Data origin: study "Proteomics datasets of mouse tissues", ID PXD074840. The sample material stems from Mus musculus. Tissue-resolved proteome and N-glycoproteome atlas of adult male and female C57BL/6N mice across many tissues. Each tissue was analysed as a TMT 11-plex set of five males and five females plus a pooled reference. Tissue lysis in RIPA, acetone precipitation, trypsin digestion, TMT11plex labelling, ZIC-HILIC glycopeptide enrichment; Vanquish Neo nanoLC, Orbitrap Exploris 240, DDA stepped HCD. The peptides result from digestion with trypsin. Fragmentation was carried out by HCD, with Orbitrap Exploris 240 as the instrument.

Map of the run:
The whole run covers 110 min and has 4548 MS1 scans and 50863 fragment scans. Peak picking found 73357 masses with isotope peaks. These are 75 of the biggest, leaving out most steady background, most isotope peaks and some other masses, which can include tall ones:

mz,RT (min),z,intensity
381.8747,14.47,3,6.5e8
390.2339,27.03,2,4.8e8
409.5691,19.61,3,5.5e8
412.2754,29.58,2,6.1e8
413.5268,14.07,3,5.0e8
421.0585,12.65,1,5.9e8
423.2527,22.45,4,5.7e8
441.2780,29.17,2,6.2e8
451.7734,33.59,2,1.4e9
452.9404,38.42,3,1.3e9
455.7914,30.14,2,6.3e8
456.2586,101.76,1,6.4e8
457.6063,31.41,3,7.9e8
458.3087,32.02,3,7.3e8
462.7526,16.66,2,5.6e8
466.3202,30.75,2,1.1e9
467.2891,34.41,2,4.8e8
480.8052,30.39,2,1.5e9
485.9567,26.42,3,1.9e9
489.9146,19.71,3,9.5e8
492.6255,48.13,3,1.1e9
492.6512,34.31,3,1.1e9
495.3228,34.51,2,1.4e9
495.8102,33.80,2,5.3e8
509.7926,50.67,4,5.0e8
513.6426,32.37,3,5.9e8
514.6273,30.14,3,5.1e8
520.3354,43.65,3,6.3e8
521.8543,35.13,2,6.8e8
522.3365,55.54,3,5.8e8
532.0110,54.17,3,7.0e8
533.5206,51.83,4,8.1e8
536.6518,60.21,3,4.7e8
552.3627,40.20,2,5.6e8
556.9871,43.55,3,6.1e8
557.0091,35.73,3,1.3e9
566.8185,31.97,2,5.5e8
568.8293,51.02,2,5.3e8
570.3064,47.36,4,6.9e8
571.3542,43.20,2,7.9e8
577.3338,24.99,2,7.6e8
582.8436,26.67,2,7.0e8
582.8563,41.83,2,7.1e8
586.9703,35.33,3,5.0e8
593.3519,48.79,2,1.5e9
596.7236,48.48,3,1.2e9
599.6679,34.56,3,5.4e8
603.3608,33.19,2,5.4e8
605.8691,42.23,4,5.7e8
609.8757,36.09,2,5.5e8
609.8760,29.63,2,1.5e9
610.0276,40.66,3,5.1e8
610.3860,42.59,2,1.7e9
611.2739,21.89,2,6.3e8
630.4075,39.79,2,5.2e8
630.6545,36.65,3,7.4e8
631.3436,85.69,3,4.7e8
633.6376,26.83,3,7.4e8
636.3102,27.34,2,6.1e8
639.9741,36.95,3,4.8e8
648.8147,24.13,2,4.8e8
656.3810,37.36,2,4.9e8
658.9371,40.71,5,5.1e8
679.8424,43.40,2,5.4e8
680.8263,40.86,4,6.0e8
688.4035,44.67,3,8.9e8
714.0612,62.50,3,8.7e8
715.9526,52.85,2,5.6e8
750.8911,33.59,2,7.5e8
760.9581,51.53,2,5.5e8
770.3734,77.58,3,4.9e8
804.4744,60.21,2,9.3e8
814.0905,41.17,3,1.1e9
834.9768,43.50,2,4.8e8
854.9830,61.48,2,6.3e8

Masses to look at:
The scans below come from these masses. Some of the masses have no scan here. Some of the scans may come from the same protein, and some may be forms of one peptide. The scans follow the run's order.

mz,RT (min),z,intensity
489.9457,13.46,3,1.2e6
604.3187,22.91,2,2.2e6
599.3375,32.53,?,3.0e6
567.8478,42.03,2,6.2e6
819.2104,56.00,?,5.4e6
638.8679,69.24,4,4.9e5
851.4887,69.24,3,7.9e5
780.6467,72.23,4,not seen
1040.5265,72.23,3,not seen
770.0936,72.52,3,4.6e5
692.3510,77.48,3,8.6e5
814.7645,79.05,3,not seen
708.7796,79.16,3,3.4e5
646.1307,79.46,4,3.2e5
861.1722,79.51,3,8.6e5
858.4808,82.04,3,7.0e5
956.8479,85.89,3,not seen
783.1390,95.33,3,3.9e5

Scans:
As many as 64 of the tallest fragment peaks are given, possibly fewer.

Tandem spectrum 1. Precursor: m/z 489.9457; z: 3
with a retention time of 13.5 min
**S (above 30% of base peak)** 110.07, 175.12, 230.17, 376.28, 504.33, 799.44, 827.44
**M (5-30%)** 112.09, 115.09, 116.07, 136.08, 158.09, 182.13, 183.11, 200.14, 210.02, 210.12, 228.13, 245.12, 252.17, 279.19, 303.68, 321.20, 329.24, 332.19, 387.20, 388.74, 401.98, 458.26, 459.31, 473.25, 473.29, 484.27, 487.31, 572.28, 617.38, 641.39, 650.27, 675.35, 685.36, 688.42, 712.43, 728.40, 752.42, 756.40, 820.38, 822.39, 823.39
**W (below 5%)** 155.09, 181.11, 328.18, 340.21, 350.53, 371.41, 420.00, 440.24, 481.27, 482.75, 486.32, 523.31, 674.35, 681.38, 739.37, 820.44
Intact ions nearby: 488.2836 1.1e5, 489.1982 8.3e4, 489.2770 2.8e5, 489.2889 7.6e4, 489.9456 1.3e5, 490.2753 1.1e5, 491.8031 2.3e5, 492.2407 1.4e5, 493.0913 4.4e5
Likeliest peptide: RAQSELAAHQK[+229.1629] (prob. 99%)
Protein: Proteasome subunit alpha type-1 (Psma1, Q9R1P4)
Marked peaks: {"110.07": "Imm-H", "112.09": "Imm-R-NH3", "230.17": "intact tag", "321.20": "y3++", "376.28": "y1", "482.75": "b9++", "484.27": "p-NH3+++", "486.32": "y2-H2O", "487.31": "y2-NH3", "504.33": "y2", "572.28": "b5", "641.39": "y3", "685.36": "b6", "712.43": "y4", "728.40": "a7", "739.37": "b7-NH3", "756.40": "b7", "799.44": "a8", "827.44": "b8"}

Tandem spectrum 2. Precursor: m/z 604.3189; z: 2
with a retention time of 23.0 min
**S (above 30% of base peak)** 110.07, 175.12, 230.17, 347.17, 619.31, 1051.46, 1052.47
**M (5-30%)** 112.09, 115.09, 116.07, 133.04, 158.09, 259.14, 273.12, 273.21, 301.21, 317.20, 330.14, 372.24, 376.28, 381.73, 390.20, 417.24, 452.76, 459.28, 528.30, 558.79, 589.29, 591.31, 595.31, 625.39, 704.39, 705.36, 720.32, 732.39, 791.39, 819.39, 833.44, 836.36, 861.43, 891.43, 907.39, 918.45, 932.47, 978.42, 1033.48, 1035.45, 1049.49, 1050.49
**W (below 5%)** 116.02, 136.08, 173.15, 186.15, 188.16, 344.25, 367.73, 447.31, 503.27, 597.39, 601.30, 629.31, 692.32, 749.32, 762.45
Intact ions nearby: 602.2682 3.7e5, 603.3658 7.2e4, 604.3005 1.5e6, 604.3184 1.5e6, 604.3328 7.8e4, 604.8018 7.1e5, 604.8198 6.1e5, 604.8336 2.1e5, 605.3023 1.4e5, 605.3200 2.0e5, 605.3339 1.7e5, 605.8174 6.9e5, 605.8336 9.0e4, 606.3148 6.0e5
Likeliest peptide: [+229.1629]-SGEGC[+57.0215]VITR (prob. 99%)
Protein: Acid ceramidase (Asah1, Q9WV54)
Marked peaks: {"112.09": "Imm-R-NH3", "133.04": "Imm-C(cam)", "158.09": "y1-NH3", "175.12": "y1", "230.17": "intact tag", "259.14": "y2-NH3", "317.20": "b1", "503.27": "b3", "595.31": "p-H2O++", "692.32": "a5", "705.36": "y6", "720.32": "b5", "791.39": "a6", "819.39": "b6", "891.43": "y8", "932.47": "b7"}
Looks chimeric with: [+229.1629]-AASC[+57.0215]LEGDR [z=2] - y3 347.17, b2 372.24, b3 459.28, y5 589.29, b4 619.31, b5 732.39, y6 749.32, y7 836.36, b6 861.43, y8 907.39, b7 918.45, b8 1033.48

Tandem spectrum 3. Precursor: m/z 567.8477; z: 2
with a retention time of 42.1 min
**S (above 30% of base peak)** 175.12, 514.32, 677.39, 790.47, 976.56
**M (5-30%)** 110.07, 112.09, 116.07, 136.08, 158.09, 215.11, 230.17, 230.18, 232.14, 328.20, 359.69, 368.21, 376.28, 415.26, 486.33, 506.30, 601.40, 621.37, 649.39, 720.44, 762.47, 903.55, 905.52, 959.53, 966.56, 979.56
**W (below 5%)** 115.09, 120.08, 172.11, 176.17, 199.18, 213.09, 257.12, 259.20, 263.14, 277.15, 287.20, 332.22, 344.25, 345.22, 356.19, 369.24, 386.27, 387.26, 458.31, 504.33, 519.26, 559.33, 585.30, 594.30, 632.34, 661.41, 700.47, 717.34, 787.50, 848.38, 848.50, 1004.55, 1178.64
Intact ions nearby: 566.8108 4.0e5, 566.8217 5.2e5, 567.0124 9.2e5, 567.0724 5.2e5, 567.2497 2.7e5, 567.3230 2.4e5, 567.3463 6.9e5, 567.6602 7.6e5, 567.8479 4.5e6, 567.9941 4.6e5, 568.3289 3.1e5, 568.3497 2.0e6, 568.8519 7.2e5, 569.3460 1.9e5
Likeliest peptide: [+229.1629]-GQVYILGR (prob. 99%)
Protein: Argininosuccinate synthase (Ass1, P16460)
Marked peaks: {"112.09": "Imm-R-NH3", "136.08": "Imm-Y", "158.09": "y1-NH3", "175.12": "y1", "215.11": "y2-NH3", "230.17": "intact tag", "232.14": "y2", "263.14": "int VY", "277.15": "int YI", "328.20": "y3-NH3", "345.22": "y3", "387.26": "a2", "415.26": "b2", "458.31": "y4", "486.33": "a3", "514.32": "b3", "559.33": "p-NH3++", "621.37": "y5", "649.39": "a4", "677.39": "b4", "720.44": "y6", "762.47": "a5", "790.47": "b5", "848.50": "y7", "903.55": "b6"}

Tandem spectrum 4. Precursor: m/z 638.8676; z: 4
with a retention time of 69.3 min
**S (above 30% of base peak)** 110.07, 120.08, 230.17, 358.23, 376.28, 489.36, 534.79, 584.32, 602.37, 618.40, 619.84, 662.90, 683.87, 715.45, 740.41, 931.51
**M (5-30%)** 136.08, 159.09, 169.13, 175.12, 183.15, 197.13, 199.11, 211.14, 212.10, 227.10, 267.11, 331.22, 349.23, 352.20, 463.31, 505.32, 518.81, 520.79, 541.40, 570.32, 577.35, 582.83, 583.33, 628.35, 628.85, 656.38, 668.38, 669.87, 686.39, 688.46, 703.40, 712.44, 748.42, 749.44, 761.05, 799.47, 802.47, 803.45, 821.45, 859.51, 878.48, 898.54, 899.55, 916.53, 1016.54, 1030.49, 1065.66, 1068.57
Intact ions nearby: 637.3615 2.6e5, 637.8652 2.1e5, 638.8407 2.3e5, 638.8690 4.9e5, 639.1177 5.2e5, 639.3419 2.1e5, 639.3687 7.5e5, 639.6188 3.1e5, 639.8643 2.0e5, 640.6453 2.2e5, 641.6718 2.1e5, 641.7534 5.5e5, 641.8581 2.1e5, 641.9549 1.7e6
Likeliest peptide: [+229.1629]-TPFQVEHVAQLLTGSPELK[+229.1629] (prob. 99%)
Protein: m7GpppX diphosphatase (Dcps, Q9DAR7)
Marked peaks: {"110.07": "Imm-H", "120.08": "Imm-F", "199.11": "int PE-CO", "227.10": "int PE", "230.17": "intact tag", "267.11": "int EH", "331.22": "b1", "349.23": "y4-H2O++", "358.23": "y4++", "376.28": "y1", "489.36": "y2", "534.79": "b7++", "584.32": "b8++", "618.40": "y3", "619.84": "b9++", "683.87": "b10++", "703.40": "b4", "715.45": "y4", "740.41": "b11++", "802.47": "b5", "859.51": "y6", "916.53": "y15-H2O++", "931.51": "b6", "1068.57": "b7"}

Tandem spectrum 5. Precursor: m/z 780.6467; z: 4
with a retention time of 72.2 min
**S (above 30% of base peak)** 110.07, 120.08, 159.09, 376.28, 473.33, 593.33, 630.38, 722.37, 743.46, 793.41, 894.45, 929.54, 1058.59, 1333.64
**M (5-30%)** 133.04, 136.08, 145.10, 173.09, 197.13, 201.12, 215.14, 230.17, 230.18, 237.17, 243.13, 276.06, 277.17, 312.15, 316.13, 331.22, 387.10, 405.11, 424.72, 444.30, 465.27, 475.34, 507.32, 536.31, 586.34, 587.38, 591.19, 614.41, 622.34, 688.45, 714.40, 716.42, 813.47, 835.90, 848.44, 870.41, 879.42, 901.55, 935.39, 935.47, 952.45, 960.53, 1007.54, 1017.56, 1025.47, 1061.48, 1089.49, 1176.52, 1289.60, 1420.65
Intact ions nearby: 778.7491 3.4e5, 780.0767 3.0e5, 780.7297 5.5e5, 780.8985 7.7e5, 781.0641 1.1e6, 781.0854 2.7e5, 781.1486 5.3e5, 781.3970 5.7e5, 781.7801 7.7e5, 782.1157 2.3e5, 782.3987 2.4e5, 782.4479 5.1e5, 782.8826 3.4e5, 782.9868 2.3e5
Likeliest peptide: [+229.1629]-SPWSMDENLMHISYEAGILENPK[+229.1629] (prob. 98%)
Protein: Argininosuccinate synthase (Ass1, P16460)
Marked peaks: {"110.07": "Imm-H", "136.08": "Imm-Y", "159.09": "Imm-W", "230.17": "intact tag", "237.17": "y2++", "376.28": "y1", "473.33": "y2", "587.38": "y3", "716.42": "y4", "835.90": "b12++", "870.41": "b13-H2O++", "879.42": "b13++", "952.45": "b14-NH3++", "1025.47": "b15++", "1089.49": "b17++", "1176.52": "b8", "1289.60": "b9", "1420.65": "b10"}
Looks chimeric with: [+229.1629]-TLWLWEC[+57.0215]DITAEGC[+57.0215]K[+229.1629] [z=3] - b2 444.30, y2 536.31, y3 593.33, b3 630.38, y4 722.37, b4 743.46, y5 793.41, y6 894.45, b5 929.54, y7 1007.54, b6 1058.59, b8 1333.64

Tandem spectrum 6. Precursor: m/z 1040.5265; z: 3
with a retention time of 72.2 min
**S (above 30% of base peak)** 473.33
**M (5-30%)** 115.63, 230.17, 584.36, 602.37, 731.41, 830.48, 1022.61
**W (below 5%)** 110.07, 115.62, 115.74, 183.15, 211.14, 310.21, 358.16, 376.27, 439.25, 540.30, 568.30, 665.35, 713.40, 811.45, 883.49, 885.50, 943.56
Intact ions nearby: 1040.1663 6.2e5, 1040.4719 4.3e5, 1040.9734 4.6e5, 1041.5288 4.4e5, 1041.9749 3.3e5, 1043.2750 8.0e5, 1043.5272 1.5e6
Likeliest peptide: [+229.1629]-SPWSMDENLMHISYEAGILENPK[+229.1629] (prob. 55%) / [+229.1629]-SPWSMDENLMHISYEAGILNEPK[+229.1629] (prob. 5%)
Two adjacent residues could be the other way round.
Protein: Argininosuccinate synthase (Ass1, P16460), if the peptide is right
Marked peaks under the best match: {"110.07": "Imm-H", "230.17": "intact tag", "376.27": "y1", "473.33": "y2"}

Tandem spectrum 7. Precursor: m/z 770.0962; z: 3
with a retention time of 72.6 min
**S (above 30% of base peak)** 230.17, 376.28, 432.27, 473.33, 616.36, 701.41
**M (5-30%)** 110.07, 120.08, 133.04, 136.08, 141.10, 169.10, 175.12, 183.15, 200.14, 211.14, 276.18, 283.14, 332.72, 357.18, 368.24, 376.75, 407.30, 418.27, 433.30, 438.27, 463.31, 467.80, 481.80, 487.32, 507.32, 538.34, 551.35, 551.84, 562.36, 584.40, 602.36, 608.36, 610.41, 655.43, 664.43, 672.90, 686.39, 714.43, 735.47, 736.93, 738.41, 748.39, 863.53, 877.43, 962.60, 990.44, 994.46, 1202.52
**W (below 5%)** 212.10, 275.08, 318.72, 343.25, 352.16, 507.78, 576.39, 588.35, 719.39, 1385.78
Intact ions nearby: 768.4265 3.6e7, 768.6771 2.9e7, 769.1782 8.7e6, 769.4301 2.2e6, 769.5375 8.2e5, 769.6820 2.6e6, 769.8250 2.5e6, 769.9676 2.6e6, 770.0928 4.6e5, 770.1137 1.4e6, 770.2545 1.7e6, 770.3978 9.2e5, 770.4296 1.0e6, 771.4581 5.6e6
Likeliest peptide: [+229.1629]-AHLLAQVIENLEC[+57.0215]DPK[+229.1629] (prob. 99%)
Protein: m7GpppX diphosphatase (Dcps, Q9DAR7)
Marked peaks: {"110.07": "Imm-H", "133.04": "Imm-C(cam)", "230.17": "intact tag", "276.18": "b3++", "332.72": "b4++", "357.18": "int IEN", "368.24": "b5++", "376.28": "y1", "432.27": "b6++", "438.27": "b2", "473.33": "y2", "481.80": "b7++", "538.34": "b8++", "551.35": "b3", "588.35": "y3", "664.43": "b4", "735.47": "b5", "748.39": "y4", "863.53": "b6", "877.43": "y5", "962.60": "b7"}

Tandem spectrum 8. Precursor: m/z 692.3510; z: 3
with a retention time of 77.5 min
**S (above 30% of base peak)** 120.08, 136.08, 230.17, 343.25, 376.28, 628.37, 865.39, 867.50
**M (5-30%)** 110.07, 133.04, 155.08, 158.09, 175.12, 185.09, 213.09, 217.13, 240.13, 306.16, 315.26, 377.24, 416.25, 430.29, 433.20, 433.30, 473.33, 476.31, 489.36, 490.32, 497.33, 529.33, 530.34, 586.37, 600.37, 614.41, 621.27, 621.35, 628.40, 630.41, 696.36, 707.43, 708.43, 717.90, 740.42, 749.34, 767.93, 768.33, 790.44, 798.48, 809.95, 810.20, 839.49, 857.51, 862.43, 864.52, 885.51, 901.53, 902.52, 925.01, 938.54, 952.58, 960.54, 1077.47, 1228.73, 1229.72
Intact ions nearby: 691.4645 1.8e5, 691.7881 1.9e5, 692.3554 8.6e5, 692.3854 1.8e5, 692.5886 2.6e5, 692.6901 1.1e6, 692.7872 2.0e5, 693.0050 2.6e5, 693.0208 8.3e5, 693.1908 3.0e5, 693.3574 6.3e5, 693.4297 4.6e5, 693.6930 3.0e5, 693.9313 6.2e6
Likeliest peptide: [+229.1629]-LPGMIGSLPDPFGEEMR (prob. 90%)
Protein: Acid ceramidase (Asah1, Q9WV54)
Marked peaks: {"120.08": "Imm-F", "155.08": "int PG", "158.09": "y1-NH3", "175.12": "y1", "185.09": "int PD-CO", "213.09": "int PD", "230.17": "intact tag", "306.16": "y2", "315.26": "a1", "343.25": "b1", "433.20": "y7++", "497.33": "b3", "600.37": "a4", "621.27": "y5", "628.37": "b4", "768.33": "y6", "798.48": "b6", "857.51": "a7", "865.39": "y7", "867.50": "b7-H2O", "885.51": "b7", "1077.47": "y9"}

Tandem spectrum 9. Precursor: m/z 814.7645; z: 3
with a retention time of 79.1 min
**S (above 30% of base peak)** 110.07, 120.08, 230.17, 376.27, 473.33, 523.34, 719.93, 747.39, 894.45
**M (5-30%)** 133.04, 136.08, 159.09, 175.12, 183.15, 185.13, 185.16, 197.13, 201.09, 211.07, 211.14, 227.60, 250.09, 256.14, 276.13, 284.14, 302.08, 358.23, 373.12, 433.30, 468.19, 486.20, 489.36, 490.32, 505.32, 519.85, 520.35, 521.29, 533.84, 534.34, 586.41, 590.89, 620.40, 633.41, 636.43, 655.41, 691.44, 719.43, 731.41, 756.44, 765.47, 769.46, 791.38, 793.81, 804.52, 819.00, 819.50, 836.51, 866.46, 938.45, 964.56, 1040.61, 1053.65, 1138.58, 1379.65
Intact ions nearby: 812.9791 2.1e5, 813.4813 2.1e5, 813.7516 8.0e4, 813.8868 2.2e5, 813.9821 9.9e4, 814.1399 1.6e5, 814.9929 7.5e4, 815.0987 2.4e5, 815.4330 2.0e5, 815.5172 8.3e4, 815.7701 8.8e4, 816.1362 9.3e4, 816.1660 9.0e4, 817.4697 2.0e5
Likeliest peptide: [+229.1629]-QYPEFPWSDVQAEIFK[+229.1629] (prob. 99%)
Protein: Tubulin--tyrosine ligase-like protein 12 (Ttll12, Q3UDE2)
Marked peaks: {"120.08": "Imm-F", "136.08": "Imm-Y", "159.09": "Imm-W", "201.09": "int AE", "230.17": "intact tag", "256.14": "int PW-CO", "284.14": "int PW", "358.23": "b1", "376.27": "y1", "486.20": "int PWSD", "521.29": "b2", "523.34": "y2", "636.43": "y3", "747.39": "b4", "765.47": "y4", "836.51": "y5", "866.46": "a5", "894.45": "b5", "964.56": "y6", "1379.65": "b9"}

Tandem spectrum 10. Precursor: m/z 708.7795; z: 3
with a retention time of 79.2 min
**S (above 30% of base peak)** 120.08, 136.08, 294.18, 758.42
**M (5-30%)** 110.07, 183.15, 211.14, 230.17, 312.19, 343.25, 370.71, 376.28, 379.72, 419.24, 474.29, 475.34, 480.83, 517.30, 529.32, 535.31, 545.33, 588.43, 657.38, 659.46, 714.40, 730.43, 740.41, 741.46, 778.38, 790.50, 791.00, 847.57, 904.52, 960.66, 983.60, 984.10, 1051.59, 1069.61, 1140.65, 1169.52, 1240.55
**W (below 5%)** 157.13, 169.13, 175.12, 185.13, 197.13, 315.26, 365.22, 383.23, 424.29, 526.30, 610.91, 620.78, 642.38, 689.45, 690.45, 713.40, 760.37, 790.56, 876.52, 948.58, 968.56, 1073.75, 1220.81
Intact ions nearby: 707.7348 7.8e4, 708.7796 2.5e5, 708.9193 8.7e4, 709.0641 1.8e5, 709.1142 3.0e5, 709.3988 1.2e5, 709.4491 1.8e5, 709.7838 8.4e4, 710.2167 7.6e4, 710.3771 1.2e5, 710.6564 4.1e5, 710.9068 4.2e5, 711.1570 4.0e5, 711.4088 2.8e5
Likeliest peptide: [+229.1629]-IMAPVYFILGGK[+229.1629]K[+229.1629] (prob. 99%)
Protein: Acid ceramidase (Asah1, Q9WV54)
Marked peaks: {"120.08": "Imm-F", "136.08": "Imm-Y", "230.17": "intact tag", "315.26": "a1", "343.25": "b1", "376.28": "y1", "424.29": "y4++", "474.29": "b2", "480.83": "y5++", "545.33": "b3", "610.91": "y7++", "642.38": "b4", "741.46": "b5", "790.50": "y10++", "790.56": "y3", "791.00": "y10++ M+1", "847.57": "y4", "876.52": "a6", "904.52": "b6", "960.66": "y5", "1051.59": "b7", "1073.75": "y6", "1220.81": "y7"}
Looks chimeric with: [+229.1629]-SETSGSFEDALLAIVK[+229.1629] [z=3] - y2 475.34, y3 588.43, y4 659.46, b6 778.38, b9 1169.52, b10 1240.55

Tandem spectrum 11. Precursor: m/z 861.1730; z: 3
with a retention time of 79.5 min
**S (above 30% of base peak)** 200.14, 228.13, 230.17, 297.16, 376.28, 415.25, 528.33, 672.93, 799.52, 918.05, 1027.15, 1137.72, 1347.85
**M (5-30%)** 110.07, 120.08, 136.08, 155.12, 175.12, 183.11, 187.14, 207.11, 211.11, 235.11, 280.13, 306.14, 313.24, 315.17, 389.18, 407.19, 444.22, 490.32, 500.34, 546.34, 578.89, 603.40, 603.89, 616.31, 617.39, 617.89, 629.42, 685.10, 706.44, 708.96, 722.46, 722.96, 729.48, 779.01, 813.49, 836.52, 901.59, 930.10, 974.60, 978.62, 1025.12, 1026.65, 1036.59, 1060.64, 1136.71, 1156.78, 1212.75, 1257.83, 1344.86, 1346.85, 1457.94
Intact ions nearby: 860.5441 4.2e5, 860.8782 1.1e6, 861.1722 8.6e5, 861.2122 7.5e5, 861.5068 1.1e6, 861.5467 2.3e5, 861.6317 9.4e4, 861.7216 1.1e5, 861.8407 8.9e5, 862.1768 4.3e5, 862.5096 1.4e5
Likeliest peptide: NLSFATIYDVLSTK[+229.1629]PVLNK[+229.1629] (prob. 99%)
Protein: Acid ceramidase (Asah1, Q9WV54)
Marked peaks: {"120.08": "Imm-F", "136.08": "Imm-Y", "200.14": "a2", "207.11": "int SF-CO", "211.11": "b2-NH3", "228.13": "b2", "230.17": "intact tag", "235.11": "int SF", "297.16": "b3-H2O", "306.14": "int SFA", "315.17": "b3", "376.28": "y1", "407.19": "int SFAT", "444.22": "b4-H2O", "490.32": "y2", "528.33": "int STK[+229.1629]-H2O", "546.34": "int STK[+229.1629]", "578.89": "y6++", "603.40": "y3", "616.31": "b6-H2O", "629.42": "y7++", "672.93": "y8++", "729.48": "y9++", "779.01": "y10++", "799.52": "y5", "836.52": "y11++", "918.05": "y12++", "974.60": "y13++", "1025.12": "y14++", "1060.64": "y15++", "1156.78": "y6", "1257.83": "y7", "1344.86": "y8", "1457.94": "y9"}

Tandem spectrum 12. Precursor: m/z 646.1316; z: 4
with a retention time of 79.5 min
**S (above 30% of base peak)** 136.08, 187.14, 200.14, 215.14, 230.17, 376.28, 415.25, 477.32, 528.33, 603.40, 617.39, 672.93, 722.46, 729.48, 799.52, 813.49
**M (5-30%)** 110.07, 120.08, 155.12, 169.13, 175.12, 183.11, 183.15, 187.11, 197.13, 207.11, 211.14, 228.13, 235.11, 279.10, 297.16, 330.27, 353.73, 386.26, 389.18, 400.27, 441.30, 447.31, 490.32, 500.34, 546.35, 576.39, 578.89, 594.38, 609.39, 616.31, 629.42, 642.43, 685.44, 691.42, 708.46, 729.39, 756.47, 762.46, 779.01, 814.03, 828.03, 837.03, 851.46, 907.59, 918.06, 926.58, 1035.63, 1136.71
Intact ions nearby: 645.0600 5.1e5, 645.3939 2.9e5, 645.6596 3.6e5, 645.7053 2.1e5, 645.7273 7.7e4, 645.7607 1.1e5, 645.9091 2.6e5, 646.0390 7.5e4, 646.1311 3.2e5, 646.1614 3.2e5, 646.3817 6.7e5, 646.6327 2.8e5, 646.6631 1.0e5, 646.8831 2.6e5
Same neutral mass as scan 11, at another charge and at about the same time. The peaks in common include that scan's y3, y5, y6++, y7++, y8++, y9++, y10++ and y12++.
Likeliest peptide: NLSFATIYDVLSTK[+229.1629]PVLNK[+229.1629] (prob. 99%)
Protein: Acid ceramidase (Asah1, Q9WV54)
Marked peaks: {"120.08": "Imm-F", "136.08": "Imm-Y", "200.14": "a2", "228.13": "b2", "230.17": "intact tag", "297.16": "b3-H2O", "376.28": "y1", "400.27": "y5++", "490.32": "y2", "528.33": "int STK[+229.1629]-H2O", "546.35": "int STK[+229.1629]", "578.89": "y6++", "603.40": "y3", "616.31": "b6-H2O", "629.42": "y7++", "672.93": "y8++", "685.44": "y4-NH3", "729.39": "b7-H2O", "729.48": "y9++", "779.01": "y10++", "799.52": "y5", "918.06": "y12++"}

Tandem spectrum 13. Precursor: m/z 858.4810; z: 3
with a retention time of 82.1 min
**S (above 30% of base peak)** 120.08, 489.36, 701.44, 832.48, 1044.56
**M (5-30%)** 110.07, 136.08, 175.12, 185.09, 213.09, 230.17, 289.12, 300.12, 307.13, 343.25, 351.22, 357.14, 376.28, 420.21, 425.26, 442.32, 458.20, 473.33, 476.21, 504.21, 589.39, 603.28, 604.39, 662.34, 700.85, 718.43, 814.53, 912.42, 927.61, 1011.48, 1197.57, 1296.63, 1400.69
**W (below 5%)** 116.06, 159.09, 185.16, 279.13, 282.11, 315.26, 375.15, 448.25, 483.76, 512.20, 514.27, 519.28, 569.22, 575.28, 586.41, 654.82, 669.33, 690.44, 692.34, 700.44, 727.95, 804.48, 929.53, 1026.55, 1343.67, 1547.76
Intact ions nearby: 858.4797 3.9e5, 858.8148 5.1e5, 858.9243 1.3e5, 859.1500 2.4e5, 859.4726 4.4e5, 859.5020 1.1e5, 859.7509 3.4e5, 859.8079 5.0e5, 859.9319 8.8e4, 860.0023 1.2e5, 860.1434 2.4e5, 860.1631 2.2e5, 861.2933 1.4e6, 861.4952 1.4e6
Likeliest peptide: [+229.1629]-IVFENPDPSDGFVLIPDLK[+229.1629] (prob. 99%)
Protein: m7GpppX diphosphatase (Dcps, Q9DAR7)
Marked peaks: {"120.08": "Imm-F", "185.09": "int PS", "213.09": "int PD", "230.17": "intact tag", "282.11": "int DPS-H2O", "300.12": "int DPS", "315.26": "a1", "343.25": "b1", "351.22": "y4++", "357.14": "int PSDG", "376.28": "y1", "442.32": "b2", "489.36": "y2", "504.21": "int PSDGF", "512.20": "int PDPSD", "569.22": "int PDPSDG", "589.39": "b3", "603.28": "int PSDGFV", "604.39": "y3", "690.44": "a4", "701.44": "y4", "718.43": "b4", "804.48": "a5", "814.53": "y5", "832.48": "b5", "927.61": "y6", "929.53": "b6", "1026.55": "b7-H2O", "1044.56": "b7", "1343.67": "b10", "1400.69": "b11", "1547.76": "b12"}

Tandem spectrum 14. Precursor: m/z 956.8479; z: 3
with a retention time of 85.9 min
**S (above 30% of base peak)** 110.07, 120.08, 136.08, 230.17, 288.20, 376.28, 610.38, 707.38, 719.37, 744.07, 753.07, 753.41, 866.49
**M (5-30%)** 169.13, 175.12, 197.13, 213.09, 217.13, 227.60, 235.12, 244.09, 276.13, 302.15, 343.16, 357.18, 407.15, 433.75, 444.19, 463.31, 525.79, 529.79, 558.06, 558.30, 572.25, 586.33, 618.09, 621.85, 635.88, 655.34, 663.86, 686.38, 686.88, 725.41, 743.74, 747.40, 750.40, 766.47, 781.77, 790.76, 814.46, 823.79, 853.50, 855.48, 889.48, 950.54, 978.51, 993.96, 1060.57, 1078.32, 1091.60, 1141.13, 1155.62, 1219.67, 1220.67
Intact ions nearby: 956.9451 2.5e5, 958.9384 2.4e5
Likeliest peptide: [+229.1629]-LESGHLPSMQQLVQILDNEMK[+229.1629] (prob. 99%)
Protein: Thioredoxin reductase-like selenoprotein T (Selenot, P62342)
Marked peaks: {"110.07": "Imm-H", "230.17": "intact tag", "343.16": "int LDN", "376.28": "y1", "433.75": "b6++", "444.19": "int PSMQ", "525.79": "b8++", "572.25": "int PSMQQ", "655.34": "b10++", "719.37": "b11++", "725.41": "a5", "750.40": "y4", "753.41": "b5", "866.49": "b6", "889.48": "b14++", "978.51": "y6", "1091.60": "y7", "1155.62": "y18++"}

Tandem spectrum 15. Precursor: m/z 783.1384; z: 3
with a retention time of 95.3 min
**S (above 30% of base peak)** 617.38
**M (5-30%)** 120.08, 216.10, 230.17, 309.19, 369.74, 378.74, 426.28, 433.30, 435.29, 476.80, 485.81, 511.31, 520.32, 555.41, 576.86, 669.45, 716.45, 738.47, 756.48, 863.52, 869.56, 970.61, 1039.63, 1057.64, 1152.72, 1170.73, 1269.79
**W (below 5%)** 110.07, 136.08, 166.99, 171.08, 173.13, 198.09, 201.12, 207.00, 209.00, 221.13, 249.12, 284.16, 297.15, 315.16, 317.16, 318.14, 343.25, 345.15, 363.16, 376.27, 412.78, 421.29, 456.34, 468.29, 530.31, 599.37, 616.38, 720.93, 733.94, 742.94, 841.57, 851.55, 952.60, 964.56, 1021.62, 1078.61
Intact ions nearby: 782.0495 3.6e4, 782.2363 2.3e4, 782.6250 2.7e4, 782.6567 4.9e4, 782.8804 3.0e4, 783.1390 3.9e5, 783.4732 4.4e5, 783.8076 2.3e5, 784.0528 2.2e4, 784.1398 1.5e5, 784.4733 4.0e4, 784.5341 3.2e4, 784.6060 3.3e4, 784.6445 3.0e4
Likeliest peptide: [+229.1629]-ILVNSITSLVNTFVPSGK[+229.1629] (prob. 99%)
Protein: Acid ceramidase (Asah1, Q9WV54)
Marked peaks: {"120.08": "Imm-F", "173.13": "int SI-CO", "198.09": "int NT-H2O", "201.12": "int SI", "216.10": "int NT", "221.13": "int TF-CO", "230.17": "intact tag", "249.12": "int TF", "284.16": "int VPS", "297.15": "int NSI-H2O", "309.19": "y4++", "315.16": "int NSI", "343.25": "b1", "345.15": "int NTF-H2O", "363.16": "int NTF", "376.27": "y1", "433.30": "y2", "456.34": "b2", "520.32": "y3", "555.41": "b3", "599.37": "y4-H2O", "617.38": "y4", "669.45": "b4", "716.45": "y5", "738.47": "b5-H2O", "756.48": "b5", "841.57": "a6", "851.55": "b6-H2O", "863.52": "y6", "869.56": "b6", "952.60": "b7-H2O", "964.56": "y7", "970.61": "b7", "1039.63": "b8-H2O", "1057.64": "b8", "1078.61": "y8", "1152.72": "b9-H2O", "1170.73": "b9", "1269.79": "b10"}

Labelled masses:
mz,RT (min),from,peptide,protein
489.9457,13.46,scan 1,RAQSELAAHQK[+229.1629],Psma1
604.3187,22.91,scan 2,[+229.1629]-SGEGC[+57.0215]VITR,Asah1
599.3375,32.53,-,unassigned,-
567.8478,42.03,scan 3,[+229.1629]-GQVYILGR,Ass1
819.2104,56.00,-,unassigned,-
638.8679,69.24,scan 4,[+229.1629]-TPFQVEHVAQLLTGSPELK[+229.1629],Dcps
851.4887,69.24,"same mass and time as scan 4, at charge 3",[+229.1629]-TPFQVEHVAQLLTGSPELK[+229.1629],Dcps
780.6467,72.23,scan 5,[+229.1629]-SPWSMDENLMHISYEAGILENPK[+229.1629],Ass1
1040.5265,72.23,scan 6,[+229.1629]-SPWSMDENLMHISYEAGILENPK[+229.1629] (uncertain),"Ass1, if the peptide is right"
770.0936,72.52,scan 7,[+229.1629]-AHLLAQVIENLEC[+57.0215]DPK[+229.1629],Dcps
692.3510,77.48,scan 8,[+229.1629]-LPGMIGSLPDPFGEEMR,Asah1
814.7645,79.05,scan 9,[+229.1629]-QYPEFPWSDVQAEIFK[+229.1629],Ttll12
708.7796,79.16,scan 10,[+229.1629]-IMAPVYFILGGK[+229.1629]K[+229.1629],Asah1
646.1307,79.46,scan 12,NLSFATIYDVLSTK[+229.1629]PVLNK[+229.1629],Asah1
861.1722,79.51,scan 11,NLSFATIYDVLSTK[+229.1629]PVLNK[+229.1629],Asah1
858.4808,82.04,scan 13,[+229.1629]-IVFENPDPSDGFVLIPDLK[+229.1629],Dcps
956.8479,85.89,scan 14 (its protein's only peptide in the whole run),[+229.1629]-LESGHLPSMQQLVQILDNEMK[+229.1629],Selenot (rests on one peptide)
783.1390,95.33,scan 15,[+229.1629]-ILVNSITSLVNTFVPSGK[+229.1629],Asah1

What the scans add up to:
- Scans 2, 8, 10, 11, 12 and 15: 5 peptides of Acid ceramidase (Asah1, Q9WV54). These scans cover residues 74-91, 100-116, 274-295 and 347-365 of its 394 residues.
- Scans 3 and 5: 2 peptides of Argininosuccinate synthase (Ass1, P16460). These scans cover residues 177-199 and 356-363 of its 412 residues. Scan 6 may belong here too.
- Scans 4, 7 and 13: 3 peptides of m7GpppX diphosphatase (Dcps, Q9DAR7). These scans cover residues 86-104, 188-206 and 294-309 of its 338 residues.